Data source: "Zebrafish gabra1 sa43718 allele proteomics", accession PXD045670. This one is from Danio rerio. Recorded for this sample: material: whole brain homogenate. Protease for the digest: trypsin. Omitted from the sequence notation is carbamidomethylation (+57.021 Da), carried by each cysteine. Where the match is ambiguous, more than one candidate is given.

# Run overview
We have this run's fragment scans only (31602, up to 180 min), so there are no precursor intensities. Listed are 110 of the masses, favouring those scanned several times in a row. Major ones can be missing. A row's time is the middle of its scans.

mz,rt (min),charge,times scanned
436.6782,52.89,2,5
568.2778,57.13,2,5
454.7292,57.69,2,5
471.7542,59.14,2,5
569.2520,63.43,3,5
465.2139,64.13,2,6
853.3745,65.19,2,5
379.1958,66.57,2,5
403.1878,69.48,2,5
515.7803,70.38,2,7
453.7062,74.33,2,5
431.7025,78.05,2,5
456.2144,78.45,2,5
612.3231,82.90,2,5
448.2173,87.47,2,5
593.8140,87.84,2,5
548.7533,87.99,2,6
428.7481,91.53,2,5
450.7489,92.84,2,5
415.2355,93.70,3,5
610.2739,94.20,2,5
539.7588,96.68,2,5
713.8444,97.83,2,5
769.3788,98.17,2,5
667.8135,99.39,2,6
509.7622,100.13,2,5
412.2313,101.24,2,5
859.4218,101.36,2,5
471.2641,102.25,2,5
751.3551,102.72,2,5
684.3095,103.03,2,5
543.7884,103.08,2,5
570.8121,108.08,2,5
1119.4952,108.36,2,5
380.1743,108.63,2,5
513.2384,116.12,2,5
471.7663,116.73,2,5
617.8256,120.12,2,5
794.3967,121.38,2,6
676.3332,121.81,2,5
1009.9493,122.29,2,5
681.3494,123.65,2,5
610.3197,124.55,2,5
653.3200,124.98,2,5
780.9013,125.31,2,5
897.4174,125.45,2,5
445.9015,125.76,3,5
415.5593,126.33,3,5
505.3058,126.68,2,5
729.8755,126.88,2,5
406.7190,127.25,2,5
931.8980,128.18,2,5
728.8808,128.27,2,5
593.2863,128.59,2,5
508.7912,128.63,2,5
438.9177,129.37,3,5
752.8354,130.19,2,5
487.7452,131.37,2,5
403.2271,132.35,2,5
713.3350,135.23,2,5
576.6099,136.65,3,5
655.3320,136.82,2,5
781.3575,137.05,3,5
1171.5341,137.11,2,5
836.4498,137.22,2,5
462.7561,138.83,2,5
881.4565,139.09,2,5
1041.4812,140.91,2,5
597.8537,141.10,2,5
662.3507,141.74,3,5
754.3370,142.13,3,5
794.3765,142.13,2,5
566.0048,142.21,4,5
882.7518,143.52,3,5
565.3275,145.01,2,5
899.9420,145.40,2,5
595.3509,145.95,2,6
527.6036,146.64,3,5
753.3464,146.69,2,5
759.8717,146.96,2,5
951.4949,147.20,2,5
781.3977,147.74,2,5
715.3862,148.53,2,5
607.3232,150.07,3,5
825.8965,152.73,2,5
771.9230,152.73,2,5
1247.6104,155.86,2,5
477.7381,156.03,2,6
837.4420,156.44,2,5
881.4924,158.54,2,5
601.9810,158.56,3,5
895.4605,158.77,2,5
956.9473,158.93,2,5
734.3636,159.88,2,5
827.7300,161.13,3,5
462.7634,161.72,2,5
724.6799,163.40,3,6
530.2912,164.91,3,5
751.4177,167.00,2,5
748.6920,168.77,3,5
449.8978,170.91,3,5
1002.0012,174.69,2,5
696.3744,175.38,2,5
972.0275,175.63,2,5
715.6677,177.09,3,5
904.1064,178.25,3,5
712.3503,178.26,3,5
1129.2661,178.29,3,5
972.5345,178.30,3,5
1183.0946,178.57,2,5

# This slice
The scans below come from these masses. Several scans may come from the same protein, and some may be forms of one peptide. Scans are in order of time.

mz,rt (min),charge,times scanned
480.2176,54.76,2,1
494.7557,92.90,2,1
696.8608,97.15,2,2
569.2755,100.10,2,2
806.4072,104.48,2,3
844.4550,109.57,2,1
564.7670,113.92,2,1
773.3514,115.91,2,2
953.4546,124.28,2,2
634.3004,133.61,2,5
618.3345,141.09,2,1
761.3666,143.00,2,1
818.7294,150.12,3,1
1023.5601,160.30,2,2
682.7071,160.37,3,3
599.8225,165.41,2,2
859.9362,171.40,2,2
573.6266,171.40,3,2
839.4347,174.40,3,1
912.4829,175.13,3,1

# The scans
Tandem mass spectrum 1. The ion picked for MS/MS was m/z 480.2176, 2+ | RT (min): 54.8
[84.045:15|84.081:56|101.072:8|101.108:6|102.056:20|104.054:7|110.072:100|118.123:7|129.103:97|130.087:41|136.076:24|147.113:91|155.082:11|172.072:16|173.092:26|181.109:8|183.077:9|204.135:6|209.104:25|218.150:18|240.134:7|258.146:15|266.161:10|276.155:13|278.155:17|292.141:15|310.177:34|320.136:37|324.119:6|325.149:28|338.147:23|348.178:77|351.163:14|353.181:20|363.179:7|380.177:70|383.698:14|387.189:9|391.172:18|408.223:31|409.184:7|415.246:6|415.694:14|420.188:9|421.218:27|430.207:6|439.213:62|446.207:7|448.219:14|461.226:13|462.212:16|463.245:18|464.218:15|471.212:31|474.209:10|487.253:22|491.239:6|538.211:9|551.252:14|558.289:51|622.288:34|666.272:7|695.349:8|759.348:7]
Suggested sequence: EAHAM(+15.99)QEK, 0.99
Peak assignments: 147.11 is y1+, 276.16 is y2+, 551.25 is y4+, 622.29 is y5+, 759.35 is y6+, 380.18 is y6++, 415.69 is y7++, 338.15 is b3+, 409.18 is b4+, 129.10 is y1-H2O+, 130.09 is y1-NH3+, 258.15 is y2-H2O+, 387.19 is y3-NH3+, 487.25 is y4-CH4SO+, 558.29 is y5-CH4SO+, 695.35 is y6-CH4SO+, 348.18 is y6-CH4SO++, 383.70 is y7-CH4SO++, 183.08 is b2-H2O+, 320.14 is b3-H2O+, 391.17 is b4-H2O+, 538.21 is b5-H2O+, 666.27 is b6-H2O+, 102.06 is a1+, 173.09 is a2+, 448.22 is parent-CH4SO++, 471.21 is parent-H2O++, 181.11 is int AH-CO, 209.10 is int AH, 84.05 is immonium E-H2O, 84.08 is immonium K-NH3, 101.07 is immonium Q, 101.11 is immonium K, 104.05 is immonium M, 110.07 is immonium H

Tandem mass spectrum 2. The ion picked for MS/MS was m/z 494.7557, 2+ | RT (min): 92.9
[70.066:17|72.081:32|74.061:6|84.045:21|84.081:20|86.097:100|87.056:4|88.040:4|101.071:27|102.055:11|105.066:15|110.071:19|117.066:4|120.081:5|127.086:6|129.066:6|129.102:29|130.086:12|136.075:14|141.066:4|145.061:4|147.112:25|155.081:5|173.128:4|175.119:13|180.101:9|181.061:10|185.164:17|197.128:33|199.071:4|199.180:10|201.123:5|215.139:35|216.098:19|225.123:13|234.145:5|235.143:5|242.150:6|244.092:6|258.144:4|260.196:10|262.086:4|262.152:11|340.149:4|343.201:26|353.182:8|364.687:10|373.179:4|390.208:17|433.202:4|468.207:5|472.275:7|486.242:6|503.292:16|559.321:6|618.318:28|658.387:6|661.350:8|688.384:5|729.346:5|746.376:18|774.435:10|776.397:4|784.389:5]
Suggested sequence: ELQDIQSR, 0.99
Peak assignments: 175.12 is y1+, 262.15 is y2+, 390.21 is y3+, 503.29 is y4+, 618.32 is y5+, 746.38 is y6+, 373.18 is y3-NH3+, 729.35 is y6-NH3+, 364.69 is y6-H2O++, 225.12 is b2-H2O+, 353.18 is b3-H2O+, 468.21 is b4-H2O+, 102.06 is a1+, 215.14 is a2+, 343.20 is a3+, 486.24 is parent-NH3++, 216.10 is int QS, 242.15 is int LQ, 244.09 is int QD, 84.05 is immonium E-H2O, 86.10 is immonium L/I, 88.04 is immonium D, 101.07 is immonium Q

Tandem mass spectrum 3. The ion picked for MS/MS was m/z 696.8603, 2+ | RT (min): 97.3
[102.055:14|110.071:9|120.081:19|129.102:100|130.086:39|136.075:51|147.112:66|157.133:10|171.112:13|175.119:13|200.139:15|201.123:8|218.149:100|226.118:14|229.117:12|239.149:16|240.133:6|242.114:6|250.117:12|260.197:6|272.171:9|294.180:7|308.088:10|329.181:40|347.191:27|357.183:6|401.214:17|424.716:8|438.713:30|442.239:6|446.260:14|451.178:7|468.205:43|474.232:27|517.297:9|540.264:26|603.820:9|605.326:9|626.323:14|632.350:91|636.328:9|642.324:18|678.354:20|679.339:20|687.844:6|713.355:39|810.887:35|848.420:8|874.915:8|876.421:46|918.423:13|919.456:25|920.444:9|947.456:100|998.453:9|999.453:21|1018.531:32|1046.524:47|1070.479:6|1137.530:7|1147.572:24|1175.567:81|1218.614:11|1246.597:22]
Suggested sequence: VRGEAEAYAVEAK, 0.99
Peak assignments: 147.11 is y1+, 218.15 is y2+, 347.19 is y3+, 446.26 is y4+, 517.30 is y5+, 1137.53 is y11+, 442.24 is b4+, 642.32 is b6+, 713.36 is b7+, 357.18 is b7++, 876.42 is b8+, 438.71 is b8++, 947.46 is b9+, 474.23 is b9++, 1046.52 is b10+, 1175.57 is b11+, 1246.60 is b12+, 129.10 is y1-H2O+, 130.09 is y1-NH3+, 200.14 is y2-H2O+, 201.12 is y2-NH3+, 329.18 is y3-H2O+, 239.15 is b2-NH3+, 848.42 is a8+, 919.46 is a9+, 1018.53 is a10+, 1147.57 is a11+, 1218.61 is a12+, 171.11 is int AV, 229.12 is int VE, 102.06 is immonium E, 136.08 is immonium Y

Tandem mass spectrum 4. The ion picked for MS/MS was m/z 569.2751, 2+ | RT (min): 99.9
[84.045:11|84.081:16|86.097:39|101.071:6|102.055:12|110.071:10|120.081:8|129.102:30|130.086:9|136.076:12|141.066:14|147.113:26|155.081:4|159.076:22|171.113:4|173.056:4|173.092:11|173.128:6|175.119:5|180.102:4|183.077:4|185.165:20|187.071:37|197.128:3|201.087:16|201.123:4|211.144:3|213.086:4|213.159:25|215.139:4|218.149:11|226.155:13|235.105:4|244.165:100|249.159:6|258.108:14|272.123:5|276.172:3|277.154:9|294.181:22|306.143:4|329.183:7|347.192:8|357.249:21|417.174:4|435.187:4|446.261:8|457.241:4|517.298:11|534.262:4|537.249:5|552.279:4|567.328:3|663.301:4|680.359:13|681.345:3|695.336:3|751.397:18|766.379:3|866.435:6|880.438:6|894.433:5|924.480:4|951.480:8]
Relative to scan 3, the neutral mass is about 255.17 Da lighter. Recurring here: scan 3's y1+, y2+, y3+, y4+ and y5+. Shifted by that mass: that scan's b4+ to 187.07 (b2+ here).
Suggested sequence: GEAEAYAVEAK, 0.99
Peak assignments: 147.11 is y1+, 218.15 is y2+, 347.19 is y3+, 446.26 is y4+, 517.30 is y5+, 680.36 is y6+, 751.40 is y7+, 880.44 is y8+, 951.48 is y9+, 187.07 is b2+, 258.11 is b3+, 129.10 is y1-H2O+, 130.09 is y1-NH3+, 201.12 is y2-NH3+, 329.18 is y3-H2O+, 159.08 is a2+, 272.12 is int AEA, 306.14 is int AYA, 435.19 is int AEAY, 84.05 is immonium E-H2O, 84.08 is immonium K-NH3, 102.06 is immonium E, 136.08 is immonium Y

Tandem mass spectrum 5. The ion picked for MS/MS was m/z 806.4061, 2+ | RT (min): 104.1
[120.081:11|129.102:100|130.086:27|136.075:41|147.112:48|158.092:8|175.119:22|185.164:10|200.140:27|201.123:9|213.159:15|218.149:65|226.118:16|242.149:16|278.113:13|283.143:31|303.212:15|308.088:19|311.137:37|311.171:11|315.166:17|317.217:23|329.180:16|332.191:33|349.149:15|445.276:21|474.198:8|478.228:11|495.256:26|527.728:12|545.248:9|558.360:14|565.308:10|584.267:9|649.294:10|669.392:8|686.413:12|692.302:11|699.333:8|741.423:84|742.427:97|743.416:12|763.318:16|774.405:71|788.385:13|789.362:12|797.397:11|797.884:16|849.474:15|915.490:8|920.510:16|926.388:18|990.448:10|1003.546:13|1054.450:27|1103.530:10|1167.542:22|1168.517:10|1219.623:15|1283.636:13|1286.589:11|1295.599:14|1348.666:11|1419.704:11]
Suggested sequence: KAESEM(+15.99)AYQLQVAK, 0.99
Peak assignments: 147.11 is y1+, 218.15 is y2+, 317.22 is y3+, 445.28 is y4+, 558.36 is y5+, 686.41 is y6+, 849.47 is y7+, 920.51 is y8+, 1283.64 is y11+, 200.14 is b2+, 329.18 is b3+, 545.25 is b5+, 692.30 is b6+, 763.32 is b7+, 926.39 is b8+, 1054.45 is b9+, 527.73 is b9++, 1167.54 is b10+, 584.27 is b10++, 1295.60 is b11+, 129.10 is y1-H2O+, 130.09 is y1-NH3+, 201.12 is y2-NH3+, 669.39 is y6-NH3+, 1219.62 is y11-CH4SO+, 1348.67 is y12-CH4SO+, 1419.70 is y13-CH4SO+, 311.17 is b3-H2O+, 699.33 is b7-CH4SO+, 990.45 is b9-CH4SO+, 1103.53 is b10-CH4SO+, 774.41 is parent-CH4SO++, 797.40 is parent-H2O++, 797.88 is parent-NH3++, 136.08 is immonium Y

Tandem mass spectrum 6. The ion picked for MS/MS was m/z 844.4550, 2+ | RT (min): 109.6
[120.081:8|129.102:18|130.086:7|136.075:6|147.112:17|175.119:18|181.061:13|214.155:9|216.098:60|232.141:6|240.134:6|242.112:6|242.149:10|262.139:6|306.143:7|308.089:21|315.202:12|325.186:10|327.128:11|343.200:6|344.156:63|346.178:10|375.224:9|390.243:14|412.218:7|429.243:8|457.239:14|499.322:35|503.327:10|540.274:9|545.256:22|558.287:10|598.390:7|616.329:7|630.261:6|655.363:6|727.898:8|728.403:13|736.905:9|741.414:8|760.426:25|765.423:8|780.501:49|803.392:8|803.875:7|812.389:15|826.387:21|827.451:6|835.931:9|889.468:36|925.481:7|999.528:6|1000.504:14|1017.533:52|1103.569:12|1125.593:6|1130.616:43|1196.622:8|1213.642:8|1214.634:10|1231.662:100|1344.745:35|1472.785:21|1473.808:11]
Suggested sequence: SQQITLQEQEISRK, 0.99
Peak assignments: 147.11 is y1+, 390.24 is y3+, 503.33 is y4+, 760.43 is y6+, 889.47 is y7+, 1017.53 is y8+, 1130.62 is y9+, 1231.66 is y10+, 616.33 is y10++, 1344.75 is y11+, 1472.79 is y12+, 736.91 is y12++, 216.10 is b2+, 344.16 is b3+, 457.24 is b4+, 558.29 is b5+, 129.10 is y1-H2O+, 130.09 is y1-NH3+, 999.53 is y8-H2O+, 1000.50 is y8-NH3+, 1213.64 is y10-H2O+, 1214.63 is y10-NH3+, 727.90 is y12-H2O++, 728.40 is y12-NH3++, 327.13 is b3-NH3+, 540.27 is b5-H2O+, 429.24 is a4+, 835.93 is parent-NH3++, 214.16 is int QI-CO, 242.15 is int QI

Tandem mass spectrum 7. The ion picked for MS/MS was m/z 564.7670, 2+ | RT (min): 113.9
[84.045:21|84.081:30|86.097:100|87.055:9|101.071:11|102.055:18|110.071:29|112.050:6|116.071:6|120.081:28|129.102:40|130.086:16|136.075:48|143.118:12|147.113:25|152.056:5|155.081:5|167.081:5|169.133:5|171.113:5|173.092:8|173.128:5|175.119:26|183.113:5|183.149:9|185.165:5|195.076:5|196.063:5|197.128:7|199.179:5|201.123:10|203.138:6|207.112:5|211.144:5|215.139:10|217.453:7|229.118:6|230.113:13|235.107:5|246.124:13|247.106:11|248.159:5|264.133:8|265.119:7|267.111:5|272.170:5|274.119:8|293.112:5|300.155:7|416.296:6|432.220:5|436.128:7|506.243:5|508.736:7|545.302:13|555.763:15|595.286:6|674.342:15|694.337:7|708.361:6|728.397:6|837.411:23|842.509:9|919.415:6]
Suggested sequence: QYYELQER, 0.90
Peak assignments: 175.12 is y1+, 432.22 is y3+, 545.30 is y4+, 674.34 is y5+, 837.41 is y6+, 274.12 is b2-H2O+, 101.07 is a1+, 264.13 is a2+, 555.76 is parent-H2O++, 84.05 is immonium E-H2O, 86.10 is immonium L/I, 102.06 is immonium E, 136.08 is immonium Y

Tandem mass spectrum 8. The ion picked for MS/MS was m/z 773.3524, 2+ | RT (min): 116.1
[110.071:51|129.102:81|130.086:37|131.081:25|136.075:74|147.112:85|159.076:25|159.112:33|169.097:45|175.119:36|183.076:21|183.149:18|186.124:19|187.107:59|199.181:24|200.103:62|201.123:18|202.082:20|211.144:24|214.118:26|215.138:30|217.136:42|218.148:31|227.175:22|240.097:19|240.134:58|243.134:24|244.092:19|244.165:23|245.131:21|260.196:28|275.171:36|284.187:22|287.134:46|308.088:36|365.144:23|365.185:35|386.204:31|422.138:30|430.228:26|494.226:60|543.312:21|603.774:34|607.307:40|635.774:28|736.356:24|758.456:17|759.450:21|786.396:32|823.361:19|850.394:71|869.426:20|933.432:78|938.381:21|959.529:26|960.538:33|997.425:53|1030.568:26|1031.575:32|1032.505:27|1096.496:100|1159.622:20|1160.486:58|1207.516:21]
Suggested sequence: VSAQYM(+15.99)NEIEM(+15.99)AK, 0.99
Peak assignments: 147.11 is y1+, 218.15 is y2+, 365.19 is y3+, 494.23 is y4+, 607.31 is y5+, 736.36 is y6+, 850.39 is y7+, 997.43 is y8+, 1160.49 is y9+, 187.11 is b2+, 386.20 is b4+, 129.10 is y1-H2O+, 130.09 is y1-NH3+, 201.12 is y2-NH3+, 430.23 is y4-CH4SO+, 543.31 is y5-CH4SO+, 786.40 is y7-CH4SO+, 933.43 is y8-CH4SO+, 1096.50 is y9-CH4SO+, 635.77 is y10-H2O++, 169.10 is b2-H2O+, 240.13 is b3-H2O+, 159.11 is a2+, 287.13 is int SAQ, 136.08 is immonium Y

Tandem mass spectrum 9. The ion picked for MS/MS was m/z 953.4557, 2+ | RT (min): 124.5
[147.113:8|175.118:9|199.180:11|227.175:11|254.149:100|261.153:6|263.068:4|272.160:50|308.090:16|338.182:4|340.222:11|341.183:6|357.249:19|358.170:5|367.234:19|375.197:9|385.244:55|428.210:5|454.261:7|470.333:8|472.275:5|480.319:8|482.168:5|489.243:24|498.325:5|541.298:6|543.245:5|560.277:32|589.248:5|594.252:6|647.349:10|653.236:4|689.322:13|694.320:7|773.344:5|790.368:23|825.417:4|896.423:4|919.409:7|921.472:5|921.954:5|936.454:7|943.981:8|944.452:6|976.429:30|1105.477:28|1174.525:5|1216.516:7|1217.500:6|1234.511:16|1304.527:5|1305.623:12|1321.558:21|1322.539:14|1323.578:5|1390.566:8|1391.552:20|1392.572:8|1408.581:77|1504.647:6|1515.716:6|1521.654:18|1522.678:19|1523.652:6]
Suggested sequence: GTILISSEEGETEANNNK, 0.99
Peak assignments: 147.11 is y1+, 261.15 is y2+, 375.20 is y3+, 489.24 is y4+, 560.28 is y5+, 689.32 is y6+, 790.37 is y7+, 919.41 is y8+, 976.43 is y9+, 1105.48 is y10+, 1234.51 is y11+, 1321.56 is y12+, 1408.58 is y13+, 1521.65 is y14+, 272.16 is b3+, 385.24 is b4+, 498.33 is b5+, 358.17 is y3-NH3+, 543.25 is y5-NH3+, 773.34 is y7-NH3+, 1216.52 is y11-H2O+, 1217.50 is y11-NH3+, 1304.53 is y12-NH3+, 1390.57 is y13-H2O+, 1391.55 is y13-NH3+, 1504.65 is y14-NH3+, 254.15 is b3-H2O+, 367.23 is b4-H2O+, 480.32 is b5-H2O+, 357.25 is a4+, 470.33 is a5+, 944.45 is parent-H2O++, 199.18 is int IL-CO, 227.18 is int IL

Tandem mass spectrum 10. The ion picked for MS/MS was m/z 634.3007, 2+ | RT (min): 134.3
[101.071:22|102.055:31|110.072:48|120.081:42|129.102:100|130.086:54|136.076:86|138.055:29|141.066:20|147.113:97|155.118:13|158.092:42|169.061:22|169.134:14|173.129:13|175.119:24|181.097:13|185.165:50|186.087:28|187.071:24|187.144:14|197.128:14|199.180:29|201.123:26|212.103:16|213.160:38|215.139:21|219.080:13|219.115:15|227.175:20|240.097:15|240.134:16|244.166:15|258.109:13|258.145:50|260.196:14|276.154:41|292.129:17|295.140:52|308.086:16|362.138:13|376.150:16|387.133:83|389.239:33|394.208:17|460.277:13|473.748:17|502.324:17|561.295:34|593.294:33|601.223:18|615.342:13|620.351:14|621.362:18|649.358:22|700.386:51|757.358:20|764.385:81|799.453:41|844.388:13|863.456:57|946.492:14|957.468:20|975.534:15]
Suggested sequence: EGAM(+15.99)VDM(+15.99)LLEK, 0.99
Peak assignments: 147.11 is y1+, 276.15 is y2+, 389.24 is y3+, 502.32 is y4+, 649.36 is y5+, 764.39 is y6+, 863.46 is y7+, 187.07 is b2+, 258.11 is b3+, 129.10 is y1-H2O+, 130.09 is y1-NH3+, 258.15 is y2-H2O+, 700.39 is y6-CH4SO+, 799.45 is y7-CH4SO+, 946.49 is y8-CH4SO+, 169.06 is b2-H2O+, 240.10 is b3-H2O+, 387.13 is b4-H2O+, 601.22 is b6-H2O+, 102.06 is a1+, 362.14 is int M(+15.99)VD

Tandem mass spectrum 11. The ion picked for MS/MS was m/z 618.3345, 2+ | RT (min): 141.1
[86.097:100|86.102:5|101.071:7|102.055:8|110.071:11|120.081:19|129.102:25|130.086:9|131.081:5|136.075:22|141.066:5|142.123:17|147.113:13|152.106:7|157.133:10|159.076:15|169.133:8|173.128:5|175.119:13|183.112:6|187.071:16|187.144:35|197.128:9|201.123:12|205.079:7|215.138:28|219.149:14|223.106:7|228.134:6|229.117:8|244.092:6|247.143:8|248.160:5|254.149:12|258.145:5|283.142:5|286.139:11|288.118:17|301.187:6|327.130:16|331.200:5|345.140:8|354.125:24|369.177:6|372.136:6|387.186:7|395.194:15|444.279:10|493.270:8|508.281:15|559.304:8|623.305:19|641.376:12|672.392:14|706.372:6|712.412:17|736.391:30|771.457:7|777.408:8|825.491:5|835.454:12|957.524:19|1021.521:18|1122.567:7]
Suggested sequence: LTGEVLDIM(+15.99)TK, 0.99
Peak assignments: 147.11 is y1+, 248.16 is y2+, 395.19 is y3+, 508.28 is y4+, 623.31 is y5+, 736.39 is y6+, 835.45 is y7+, 1021.52 is y9+, 1122.57 is y10+, 215.14 is b2+, 129.10 is y1-H2O+, 130.09 is y1-NH3+, 331.20 is y3-CH4SO+, 444.28 is y4-CH4SO+, 559.30 is y5-CH4SO+, 672.39 is y6-CH4SO+, 771.46 is y7-CH4SO+, 957.52 is y9-CH4SO+, 197.13 is b2-H2O+, 254.15 is b3-H2O+, 187.14 is a2+, 286.14 is int GEV, 288.12 is int TGE, 387.19 is int TGEV, 86.10 is immonium L/I, 102.06 is immonium E

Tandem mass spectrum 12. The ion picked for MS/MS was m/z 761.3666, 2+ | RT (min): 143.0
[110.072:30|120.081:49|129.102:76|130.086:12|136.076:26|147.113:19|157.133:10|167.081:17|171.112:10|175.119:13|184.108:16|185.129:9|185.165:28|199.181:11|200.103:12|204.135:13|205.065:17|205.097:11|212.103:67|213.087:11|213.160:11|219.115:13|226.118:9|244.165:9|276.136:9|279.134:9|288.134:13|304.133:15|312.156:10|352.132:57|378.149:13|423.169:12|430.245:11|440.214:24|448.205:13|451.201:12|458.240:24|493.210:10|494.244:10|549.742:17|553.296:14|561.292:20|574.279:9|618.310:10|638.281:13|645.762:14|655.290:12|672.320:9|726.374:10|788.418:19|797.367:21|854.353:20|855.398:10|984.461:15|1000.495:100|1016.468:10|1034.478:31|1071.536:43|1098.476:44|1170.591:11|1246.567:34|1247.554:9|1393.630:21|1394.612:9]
Suggested sequence: FGM(+15.99)VAPDVQIEDGK, 0.99
Peak assignments: 147.11 is y1+, 204.14 is y2+, 448.21 is y4+, 561.29 is y5+, 788.42 is y7+, 1000.50 is y9+, 1071.54 is y10+, 1170.59 is y11+, 205.10 is b2+, 352.13 is b3+, 451.20 is b4+, 129.10 is y1-H2O+, 130.09 is y1-NH3+, 672.32 is y6-NH3+, 288.13 is b3-CH4SO+, 458.24 is b5-CH4SO+, 304.13 is int GM(+15.99)V, 312.16 is int PDV, 440.21 is int PDVQ, 553.30 is int PDVQI, 120.08 is immonium F

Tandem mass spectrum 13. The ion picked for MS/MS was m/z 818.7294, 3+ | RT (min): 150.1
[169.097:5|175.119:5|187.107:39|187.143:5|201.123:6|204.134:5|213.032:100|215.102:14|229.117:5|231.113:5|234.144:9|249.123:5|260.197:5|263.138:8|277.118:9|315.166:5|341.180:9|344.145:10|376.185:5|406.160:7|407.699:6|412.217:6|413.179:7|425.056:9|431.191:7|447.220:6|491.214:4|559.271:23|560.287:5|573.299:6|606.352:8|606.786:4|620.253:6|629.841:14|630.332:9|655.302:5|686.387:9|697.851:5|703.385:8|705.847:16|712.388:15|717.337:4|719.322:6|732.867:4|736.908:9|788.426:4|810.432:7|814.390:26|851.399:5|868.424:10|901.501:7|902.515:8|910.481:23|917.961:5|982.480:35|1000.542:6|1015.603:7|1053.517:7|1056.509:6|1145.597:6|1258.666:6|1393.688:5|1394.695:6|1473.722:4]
Suggested sequence: DVEFEVVGDAPDKAPAPSAPEEGK, 0.99
Peak assignments: 204.13 is y2+, 559.27 is y5+, 717.34 is y7+, 814.39 is y8+, 407.70 is y8++, 982.48 is y10+, 1053.52 is y11+, 1393.69 is y14+, 732.87 is y15++, 868.42 is y18++, 917.96 is y19++, 215.10 is b2+, 344.15 is b3+, 491.21 is b4+, 620.25 is b5+, 719.32 is b6+, 315.17 is y3-H2O+, 187.11 is a2+, 341.18 is int PDK, 376.19 is int VEF, 406.16 is int EFE, 412.22 is int APDK, 1394.70 is y14+ isotope

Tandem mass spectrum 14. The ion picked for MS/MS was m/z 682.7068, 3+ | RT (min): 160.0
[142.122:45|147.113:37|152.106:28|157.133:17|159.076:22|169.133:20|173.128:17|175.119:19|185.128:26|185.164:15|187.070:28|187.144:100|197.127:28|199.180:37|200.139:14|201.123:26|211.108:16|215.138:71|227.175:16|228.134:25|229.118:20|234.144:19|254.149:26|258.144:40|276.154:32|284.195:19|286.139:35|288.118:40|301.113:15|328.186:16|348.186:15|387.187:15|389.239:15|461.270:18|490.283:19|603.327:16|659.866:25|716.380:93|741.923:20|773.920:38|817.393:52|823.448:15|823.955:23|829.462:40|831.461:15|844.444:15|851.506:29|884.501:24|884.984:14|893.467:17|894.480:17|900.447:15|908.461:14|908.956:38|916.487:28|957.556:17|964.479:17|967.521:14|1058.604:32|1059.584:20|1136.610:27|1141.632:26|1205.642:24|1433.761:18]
Compared with scan 11, this peptide measures about 810.44 Da heavier. The peaks in common include scan 11's b2+ and y1+. Moved by the same mass: that scan's y2+ to 1058.60 (y9+ here), y3+ to 1205.64 (y10+ here), y5+ to 1433.76 (y12+ here).
Suggested sequence: LTGEVLDIM(+15.99)TKLPETIEK, 0.99
Peak assignments: 147.11 is y1+, 276.15 is y2+, 389.24 is y3+, 490.28 is y4+, 716.38 is y6+, 829.46 is y7+, 957.56 is y8+, 1058.60 is y9+, 1205.64 is y10+, 603.33 is y10++, 659.87 is y11++, 1433.76 is y12+, 773.92 is y13++, 823.45 is y14++, 916.49 is y16++, 215.14 is b2+, 258.14 is y2-H2O+, 741.92 is y13-CH4SO++, 197.13 is b2-H2O+, 254.15 is b3-H2O+, 187.14 is a2+, 159.08 is int TG, 187.07 is int GE, 201.12 is int EV-CO, 211.11 is int EV-H2O, 229.12 is int EV, 286.14 is int GEV, 288.12 is int TGE, 328.19 is int VLD, 387.19 is int TGEV, 823.96 is y14++ isotope

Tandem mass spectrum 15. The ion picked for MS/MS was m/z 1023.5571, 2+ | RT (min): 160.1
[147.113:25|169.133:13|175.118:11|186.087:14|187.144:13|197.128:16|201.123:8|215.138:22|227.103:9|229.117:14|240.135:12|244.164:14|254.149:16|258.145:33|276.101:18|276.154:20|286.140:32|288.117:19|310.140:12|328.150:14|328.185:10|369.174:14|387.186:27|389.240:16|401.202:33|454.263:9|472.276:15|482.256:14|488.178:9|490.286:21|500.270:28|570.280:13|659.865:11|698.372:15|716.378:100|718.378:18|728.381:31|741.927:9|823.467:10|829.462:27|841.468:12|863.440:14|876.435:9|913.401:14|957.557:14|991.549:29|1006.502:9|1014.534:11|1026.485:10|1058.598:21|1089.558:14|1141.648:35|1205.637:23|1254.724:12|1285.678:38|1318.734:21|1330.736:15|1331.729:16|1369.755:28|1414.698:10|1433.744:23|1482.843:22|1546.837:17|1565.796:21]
Same neutral mass as scan 14, in a different charge state and at about the same time. Recurring here: scan 14's y6+, y7+, y8+, y9+, y10+, y11++, y12+ and y14++.
Suggested sequence: LTGEVLDIM(+15.99)TKLPETIEK, 0.99
Peak assignments: 147.11 is y1+, 276.15 is y2+, 389.24 is y3+, 490.29 is y4+, 716.38 is y6+, 829.46 is y7+, 957.56 is y8+, 1058.60 is y9+, 1205.64 is y10+, 1318.73 is y11+, 659.87 is y11++, 1433.74 is y12+, 1546.84 is y13+, 823.47 is y14++, 215.14 is b2+, 401.20 is b4+, 500.27 is b5+, 728.38 is b7+, 841.47 is b8+, 1089.56 is b10+, 1330.74 is b12+, 258.15 is y2-H2O+, 472.28 is y4-H2O+, 698.37 is y6-H2O+, 1141.65 is y10-CH4SO+, 1254.72 is y11-CH4SO+, 1369.76 is y12-CH4SO+, 1482.84 is y13-CH4SO+, 197.13 is b2-H2O+, 254.15 is b3-H2O+, 482.26 is b5-H2O+, 187.14 is a2+, 244.16 is a3+, 991.55 is parent-CH4SO++, 1014.53 is parent-H2O++, 201.12 is int EV-CO, 227.10 is int PE, 229.12 is int EV, 286.14 is int GEV, 288.12 is int TGE, 310.14 is int PET-H2O, 328.15 is int PET, 328.19 is int VLD, 387.19 is int TGEV, 570.28 is int PETIE, 1331.73 is b12+ isotope

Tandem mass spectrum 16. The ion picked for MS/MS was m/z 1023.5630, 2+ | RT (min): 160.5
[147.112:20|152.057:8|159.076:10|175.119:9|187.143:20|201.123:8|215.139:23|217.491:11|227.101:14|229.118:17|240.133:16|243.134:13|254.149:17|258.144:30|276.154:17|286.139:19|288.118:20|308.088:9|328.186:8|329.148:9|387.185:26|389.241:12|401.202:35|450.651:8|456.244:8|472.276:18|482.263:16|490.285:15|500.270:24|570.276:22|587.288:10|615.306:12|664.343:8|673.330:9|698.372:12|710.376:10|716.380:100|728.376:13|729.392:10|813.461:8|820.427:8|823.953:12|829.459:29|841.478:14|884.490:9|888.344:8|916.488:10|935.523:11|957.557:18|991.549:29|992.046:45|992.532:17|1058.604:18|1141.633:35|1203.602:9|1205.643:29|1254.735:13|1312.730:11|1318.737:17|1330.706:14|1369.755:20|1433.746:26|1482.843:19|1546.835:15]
The same precursor as scan 15 and at about the same time. The peaks in common include that scan's y6+, y7+, y8+, y9+, y10+, y11+, y12+ and y13+.
Suggested sequence: LTGEVLDIM(+15.99)TKLPETIEK, 0.90
Peak assignments: 147.11 is y1+, 276.15 is y2+, 389.24 is y3+, 490.29 is y4+, 716.38 is y6+, 829.46 is y7+, 957.56 is y8+, 1058.60 is y9+, 1205.64 is y10+, 1318.74 is y11+, 1433.75 is y12+, 1546.84 is y13+, 916.49 is y16++, 215.14 is b2+, 401.20 is b4+, 500.27 is b5+, 728.38 is b7+, 1330.71 is b12+, 258.14 is y2-H2O+, 472.28 is y4-H2O+, 698.37 is y6-H2O+, 1369.76 is y12-CH4SO+, 1482.84 is y13-CH4SO+, 884.49 is y16-CH4SO++, 254.15 is b3-H2O+, 482.26 is b5-H2O+, 710.38 is b7-H2O+, 1312.73 is b12-H2O+, 820.43 is b15-H2O++, 187.14 is a2+, 991.55 is parent-CH4SO++, 159.08 is int TG, 201.12 is int EV-CO, 227.10 is int PE, 229.12 is int EV, 243.13 is int IE, 286.14 is int GEV, 288.12 is int TGE, 328.19 is int VLD, 387.19 is int TGEV, 570.28 is int PETIE, 992.05 is parent-CH4SO++ isotope

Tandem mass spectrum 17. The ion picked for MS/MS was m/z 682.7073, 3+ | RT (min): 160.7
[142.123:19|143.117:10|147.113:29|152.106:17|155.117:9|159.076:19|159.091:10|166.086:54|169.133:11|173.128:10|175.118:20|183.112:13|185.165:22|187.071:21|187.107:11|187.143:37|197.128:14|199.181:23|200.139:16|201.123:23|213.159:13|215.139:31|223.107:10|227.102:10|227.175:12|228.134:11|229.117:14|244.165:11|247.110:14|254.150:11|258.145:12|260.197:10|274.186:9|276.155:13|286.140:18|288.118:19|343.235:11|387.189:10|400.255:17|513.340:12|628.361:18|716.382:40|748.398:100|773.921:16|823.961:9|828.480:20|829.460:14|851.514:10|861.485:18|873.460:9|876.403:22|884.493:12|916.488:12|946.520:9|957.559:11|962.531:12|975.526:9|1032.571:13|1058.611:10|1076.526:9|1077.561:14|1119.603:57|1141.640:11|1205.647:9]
Same neutral mass as scan 15, in a different charge state. The peaks in common include that scan's b2+, y1+, y2+, y6+, y7+, y8+, y9+ and y10+.
Suggested sequence: LTGEVLDIM(+15.99)TKLPETIEK, 0.99
Peak assignments: 147.11 is y1+, 276.16 is y2+, 716.38 is y6+, 829.46 is y7+, 957.56 is y8+, 1058.61 is y9+, 1205.65 is y10+, 773.92 is y13++, 916.49 is y16++, 215.14 is b2+, 258.15 is y2-H2O+, 1141.64 is y10-CH4SO+, 884.49 is y16-CH4SO++, 197.13 is b2-H2O+, 254.15 is b3-H2O+, 187.14 is a2+, 244.17 is a3+, 286.14 is int GEV, 288.12 is int TGE, 343.24 is int TKL, 387.19 is int TGEV

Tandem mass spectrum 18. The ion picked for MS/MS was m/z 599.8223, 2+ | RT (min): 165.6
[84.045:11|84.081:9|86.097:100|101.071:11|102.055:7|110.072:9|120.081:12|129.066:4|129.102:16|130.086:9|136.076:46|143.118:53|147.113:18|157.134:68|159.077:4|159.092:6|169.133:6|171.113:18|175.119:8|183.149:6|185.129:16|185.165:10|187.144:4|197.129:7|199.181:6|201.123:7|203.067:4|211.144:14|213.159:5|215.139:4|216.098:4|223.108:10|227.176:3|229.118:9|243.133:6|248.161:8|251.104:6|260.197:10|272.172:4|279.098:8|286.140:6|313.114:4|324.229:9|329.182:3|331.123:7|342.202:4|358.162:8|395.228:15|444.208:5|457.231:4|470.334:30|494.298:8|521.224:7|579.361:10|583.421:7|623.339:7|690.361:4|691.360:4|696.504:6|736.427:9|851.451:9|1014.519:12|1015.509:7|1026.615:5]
Suggested sequence: AIYDIEVFTK, 0.99
Peak assignments: 147.11 is y1+, 248.16 is y2+, 395.23 is y3+, 494.30 is y4+, 623.34 is y5+, 736.43 is y6+, 851.45 is y7+, 1014.52 is y8+, 185.13 is b2+, 129.10 is y1-H2O+, 130.09 is y1-NH3+, 157.13 is a2+, 201.12 is int DI-CO, 215.14 is int IE-CO, 229.12 is int DI, 243.13 is int IE, 251.10 is int YD-CO, 279.10 is int YD, 342.20 is int IEV, 358.16 is int DIE, 457.23 is int DIEV, 521.22 is int YDIE, 84.05 is immonium E-H2O, 84.08 is immonium K-NH3, 86.10 is immonium L/I, 102.06 is immonium E, 120.08 is immonium F, 136.08 is immonium Y
Apparently also in the isolation window: AVDSQLLPLIK (2+, m/z 598.87): 171.11 is b2+, 260.20 is y2+, 286.14 is b3+, 470.33 is y4+, 583.42 is y5+, 696.50 is y6+, 1026.62 is y9+

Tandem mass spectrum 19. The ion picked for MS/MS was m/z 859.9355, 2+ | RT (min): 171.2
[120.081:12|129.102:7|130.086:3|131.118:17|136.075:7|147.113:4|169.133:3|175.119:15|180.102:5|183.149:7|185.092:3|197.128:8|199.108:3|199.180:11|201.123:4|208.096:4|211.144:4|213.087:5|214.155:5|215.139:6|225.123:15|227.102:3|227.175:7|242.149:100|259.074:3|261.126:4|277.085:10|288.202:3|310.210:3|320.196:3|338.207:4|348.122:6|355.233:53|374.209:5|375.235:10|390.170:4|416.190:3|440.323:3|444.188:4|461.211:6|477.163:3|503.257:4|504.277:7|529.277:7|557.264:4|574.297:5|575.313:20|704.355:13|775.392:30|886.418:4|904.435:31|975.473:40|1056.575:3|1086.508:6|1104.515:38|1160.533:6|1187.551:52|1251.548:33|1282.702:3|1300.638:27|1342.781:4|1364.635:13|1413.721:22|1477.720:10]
Suggested sequence: LQLIM(+15.99)EAEAEAESIR, 0.99
Peak assignments: 175.12 is y1+, 288.20 is y2+, 375.24 is y3+, 504.28 is y4+, 575.31 is y5+, 704.36 is y6+, 775.39 is y7+, 904.44 is y8+, 975.47 is y9+, 1104.52 is y10+, 1251.55 is y11+, 1364.64 is y12+, 1477.72 is y13+, 242.15 is b2+, 355.23 is b3+, 886.42 is y8-H2O+, 1086.51 is y10-H2O+, 1187.55 is y11-CH4SO+, 1300.64 is y12-CH4SO+, 1413.72 is y13-CH4SO+, 225.12 is b2-NH3+, 338.21 is b3-NH3+, 214.16 is a2+, 199.18 is int LI-CO, 201.12 is int SI, 227.18 is int LI, 259.07 is int M(+15.99)E-H2O, 261.13 is int IM(+15.99), 277.09 is int M(+15.99)E, 348.12 is int M(+15.99)EA, 374.21 is int LIM(+15.99), 390.17 is int IM(+15.99)E, 477.16 is int M(+15.99)EAE

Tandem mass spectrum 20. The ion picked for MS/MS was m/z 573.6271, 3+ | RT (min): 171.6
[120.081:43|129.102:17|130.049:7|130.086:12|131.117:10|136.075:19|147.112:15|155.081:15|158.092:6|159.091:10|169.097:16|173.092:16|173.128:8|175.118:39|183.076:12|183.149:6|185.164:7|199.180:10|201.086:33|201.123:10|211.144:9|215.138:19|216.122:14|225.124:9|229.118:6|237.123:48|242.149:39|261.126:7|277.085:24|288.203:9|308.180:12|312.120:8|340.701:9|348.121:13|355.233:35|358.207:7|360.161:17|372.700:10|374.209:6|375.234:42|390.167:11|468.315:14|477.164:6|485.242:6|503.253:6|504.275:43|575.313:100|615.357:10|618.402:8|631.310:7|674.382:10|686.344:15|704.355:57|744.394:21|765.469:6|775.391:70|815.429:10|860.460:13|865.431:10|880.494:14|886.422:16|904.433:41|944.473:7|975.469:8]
The same neutral mass as scan 19, in a different charge state and at about the same time. Recurring here: that scan's y2+, y3+, y4+, y5+, y6+, y7+, y8+ and y9+.
Suggested sequence: LQLIM(+15.99)EAEAEAESIR, 0.99
Peak assignments: 175.12 is y1+, 288.20 is y2+, 375.23 is y3+, 504.28 is y4+, 575.31 is y5+, 704.36 is y6+, 775.39 is y7+, 904.43 is y8+, 975.47 is y9+, 242.15 is b2+, 355.23 is b3+, 468.32 is b4+, 615.36 is b5+, 744.39 is b6+, 815.43 is b7+, 944.47 is b8+, 158.09 is y1-NH3+, 358.21 is y3-NH3+, 686.34 is y6-H2O+, 886.42 is y8-H2O+, 225.12 is b2-NH3+, 173.09 is int EA-CO, 173.13 is int SI-CO, 183.08 is int EA-H2O, 201.09 is int EA, 201.12 is int SI, 261.13 is int IM(+15.99), 277.09 is int M(+15.99)E, 348.12 is int M(+15.99)EA, 374.21 is int LIM(+15.99), 390.17 is int IM(+15.99)E, 477.16 is int M(+15.99)EAE, 503.25 is int LIM(+15.99)E

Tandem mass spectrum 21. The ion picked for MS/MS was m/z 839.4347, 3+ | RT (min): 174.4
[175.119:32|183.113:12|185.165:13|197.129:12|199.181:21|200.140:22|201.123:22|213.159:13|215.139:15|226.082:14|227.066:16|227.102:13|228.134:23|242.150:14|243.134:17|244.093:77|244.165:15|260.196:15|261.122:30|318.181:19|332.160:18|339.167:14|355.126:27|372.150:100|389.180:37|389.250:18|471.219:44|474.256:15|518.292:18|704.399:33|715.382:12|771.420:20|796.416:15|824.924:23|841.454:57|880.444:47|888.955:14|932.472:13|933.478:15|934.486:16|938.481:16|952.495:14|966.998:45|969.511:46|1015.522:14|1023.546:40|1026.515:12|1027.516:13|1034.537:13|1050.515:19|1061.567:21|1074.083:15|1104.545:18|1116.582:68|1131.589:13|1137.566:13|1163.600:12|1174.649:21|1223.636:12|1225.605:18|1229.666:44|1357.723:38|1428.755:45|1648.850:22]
Suggested sequence: DQQVLGVQGYAQLFQHSVETLR, 0.99
Peak assignments: 175.12 is y1+, 389.25 is y3+, 518.29 is y4+, 704.40 is y6+, 841.45 is y7+, 969.51 is y8+, 1116.58 is y9+, 1229.67 is y10+, 1357.72 is y11+, 1428.76 is y12+, 796.42 is y13++, 1648.85 is y14+, 824.92 is y14++, 888.96 is y15++, 938.48 is y16++, 967.00 is y17++, 1023.55 is y18++, 244.09 is b2+, 372.15 is b3+, 471.22 is b4+, 952.50 is y8-NH3+, 880.44 is y15-NH3++, 226.08 is b2-H2O+, 227.07 is b2-NH3+, 355.13 is b3-NH3+, 185.17 is int VL-CO, 197.13 is int TL-H2O, 200.14 is int QV-CO, 213.16 is int VL, 215.14 is int TL, 228.13 is int QV, 242.15 is int QL

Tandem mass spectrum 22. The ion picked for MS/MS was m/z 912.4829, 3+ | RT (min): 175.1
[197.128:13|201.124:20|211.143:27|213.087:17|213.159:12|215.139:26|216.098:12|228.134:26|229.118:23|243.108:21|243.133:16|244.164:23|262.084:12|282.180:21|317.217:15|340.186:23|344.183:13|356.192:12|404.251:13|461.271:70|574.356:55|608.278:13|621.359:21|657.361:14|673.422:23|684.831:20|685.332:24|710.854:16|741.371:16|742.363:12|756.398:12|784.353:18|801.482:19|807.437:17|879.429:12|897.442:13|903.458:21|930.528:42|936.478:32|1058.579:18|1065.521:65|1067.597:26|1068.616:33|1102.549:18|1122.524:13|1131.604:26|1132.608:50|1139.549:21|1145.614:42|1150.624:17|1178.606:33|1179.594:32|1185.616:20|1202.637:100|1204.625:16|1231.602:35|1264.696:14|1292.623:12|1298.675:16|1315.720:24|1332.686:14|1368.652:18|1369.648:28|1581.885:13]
Suggested sequence: APLPLEWEEINQLGSQEQVIGSGLK, 0.99
Peak assignments: 317.22 is y3+, 404.25 is y4+, 461.27 is y5+, 574.36 is y6+, 673.42 is y7+, 801.48 is y8+, 930.53 is y9+, 1058.58 is y10+, 1145.61 is y11+, 1202.64 is y12+, 1315.72 is y13+, 1332.69 is y24++, 282.18 is b3+, 621.36 is b6+, 807.44 is b7+, 936.48 is b8+, 1065.52 is b9+, 1178.61 is b10+, 1185.62 is y12-NH3+, 211.14 is int PL, 213.16 is int VI, 215.14 is int LE-CO, 216.10 is int SQ, 228.13 is int IN, 243.11 is int NQ, 243.13 is int LE, 340.19 is int PLE, 356.19 is int INQ, 784.35 is int PLEWEE

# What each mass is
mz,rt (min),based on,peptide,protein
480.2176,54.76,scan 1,EAHAM(+15.99)QEK,flot1a
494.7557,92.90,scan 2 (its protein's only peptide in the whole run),ELQDIQSR,gpm6bb (rests on one peptide)
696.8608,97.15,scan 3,VRGEAEAYAVEAK,flot1a
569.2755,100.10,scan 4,GEAEAYAVEAK,flot1a
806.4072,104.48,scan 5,KAESEM(+15.99)AYQLQVAK,flot1a
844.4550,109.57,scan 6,SQQITLQEQEISRK,flot1a
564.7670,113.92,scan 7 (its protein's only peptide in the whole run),QYYELQER,golim4a (rests on one peptide)
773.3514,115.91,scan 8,VSAQYM(+15.99)NEIEM(+15.99)AK,flot1a
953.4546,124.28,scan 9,GTILISSEEGETEANNNK,uba2
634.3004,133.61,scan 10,EGAM(+15.99)VDM(+15.99)LLEK,flot1a
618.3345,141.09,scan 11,LTGEVLDIM(+15.99)TK,flot1a
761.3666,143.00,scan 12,FGM(+15.99)VAPDVQIEDGK,uba2
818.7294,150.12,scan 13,DVEFEVVGDAPDKAPAPSAPEEGK,uba2
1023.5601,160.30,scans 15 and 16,LTGEVLDIM(+15.99)TKLPETIEK,flot1a
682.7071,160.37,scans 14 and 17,LTGEVLDIM(+15.99)TKLPETIEK,flot1a
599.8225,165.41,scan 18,AIYDIEVFTK,flot1a
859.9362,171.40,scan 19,LQLIM(+15.99)EAEAEAESIR,flot1a
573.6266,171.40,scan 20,LQLIM(+15.99)EAEAEAESIR,flot1a
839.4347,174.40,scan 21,DQQVLGVQGYAQLFQHSVETLR,uba2
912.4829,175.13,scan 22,APLPLEWEEINQLGSQEQVIGSGLK,uba2

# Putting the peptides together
- Scans 1, 3, 4, 5, 6, 8, 10, 11, 14, 15, 16, 17, 18, 19 and 20: 11 peptides of Flotillin (flot1a, Q7ZZ76). These scans cover residues 191-211, 221-244, 262-275, 303-330, 350-360 and 393-410 of its 438 residues.
- Scans 9, 12, 13, 21 and 22: 5 peptides of SUMO-activating enzyme subunit 2 (uba2, Q7SXG4). These scans cover residues 289-335, 478-509 and 546-569 of its 650 residues.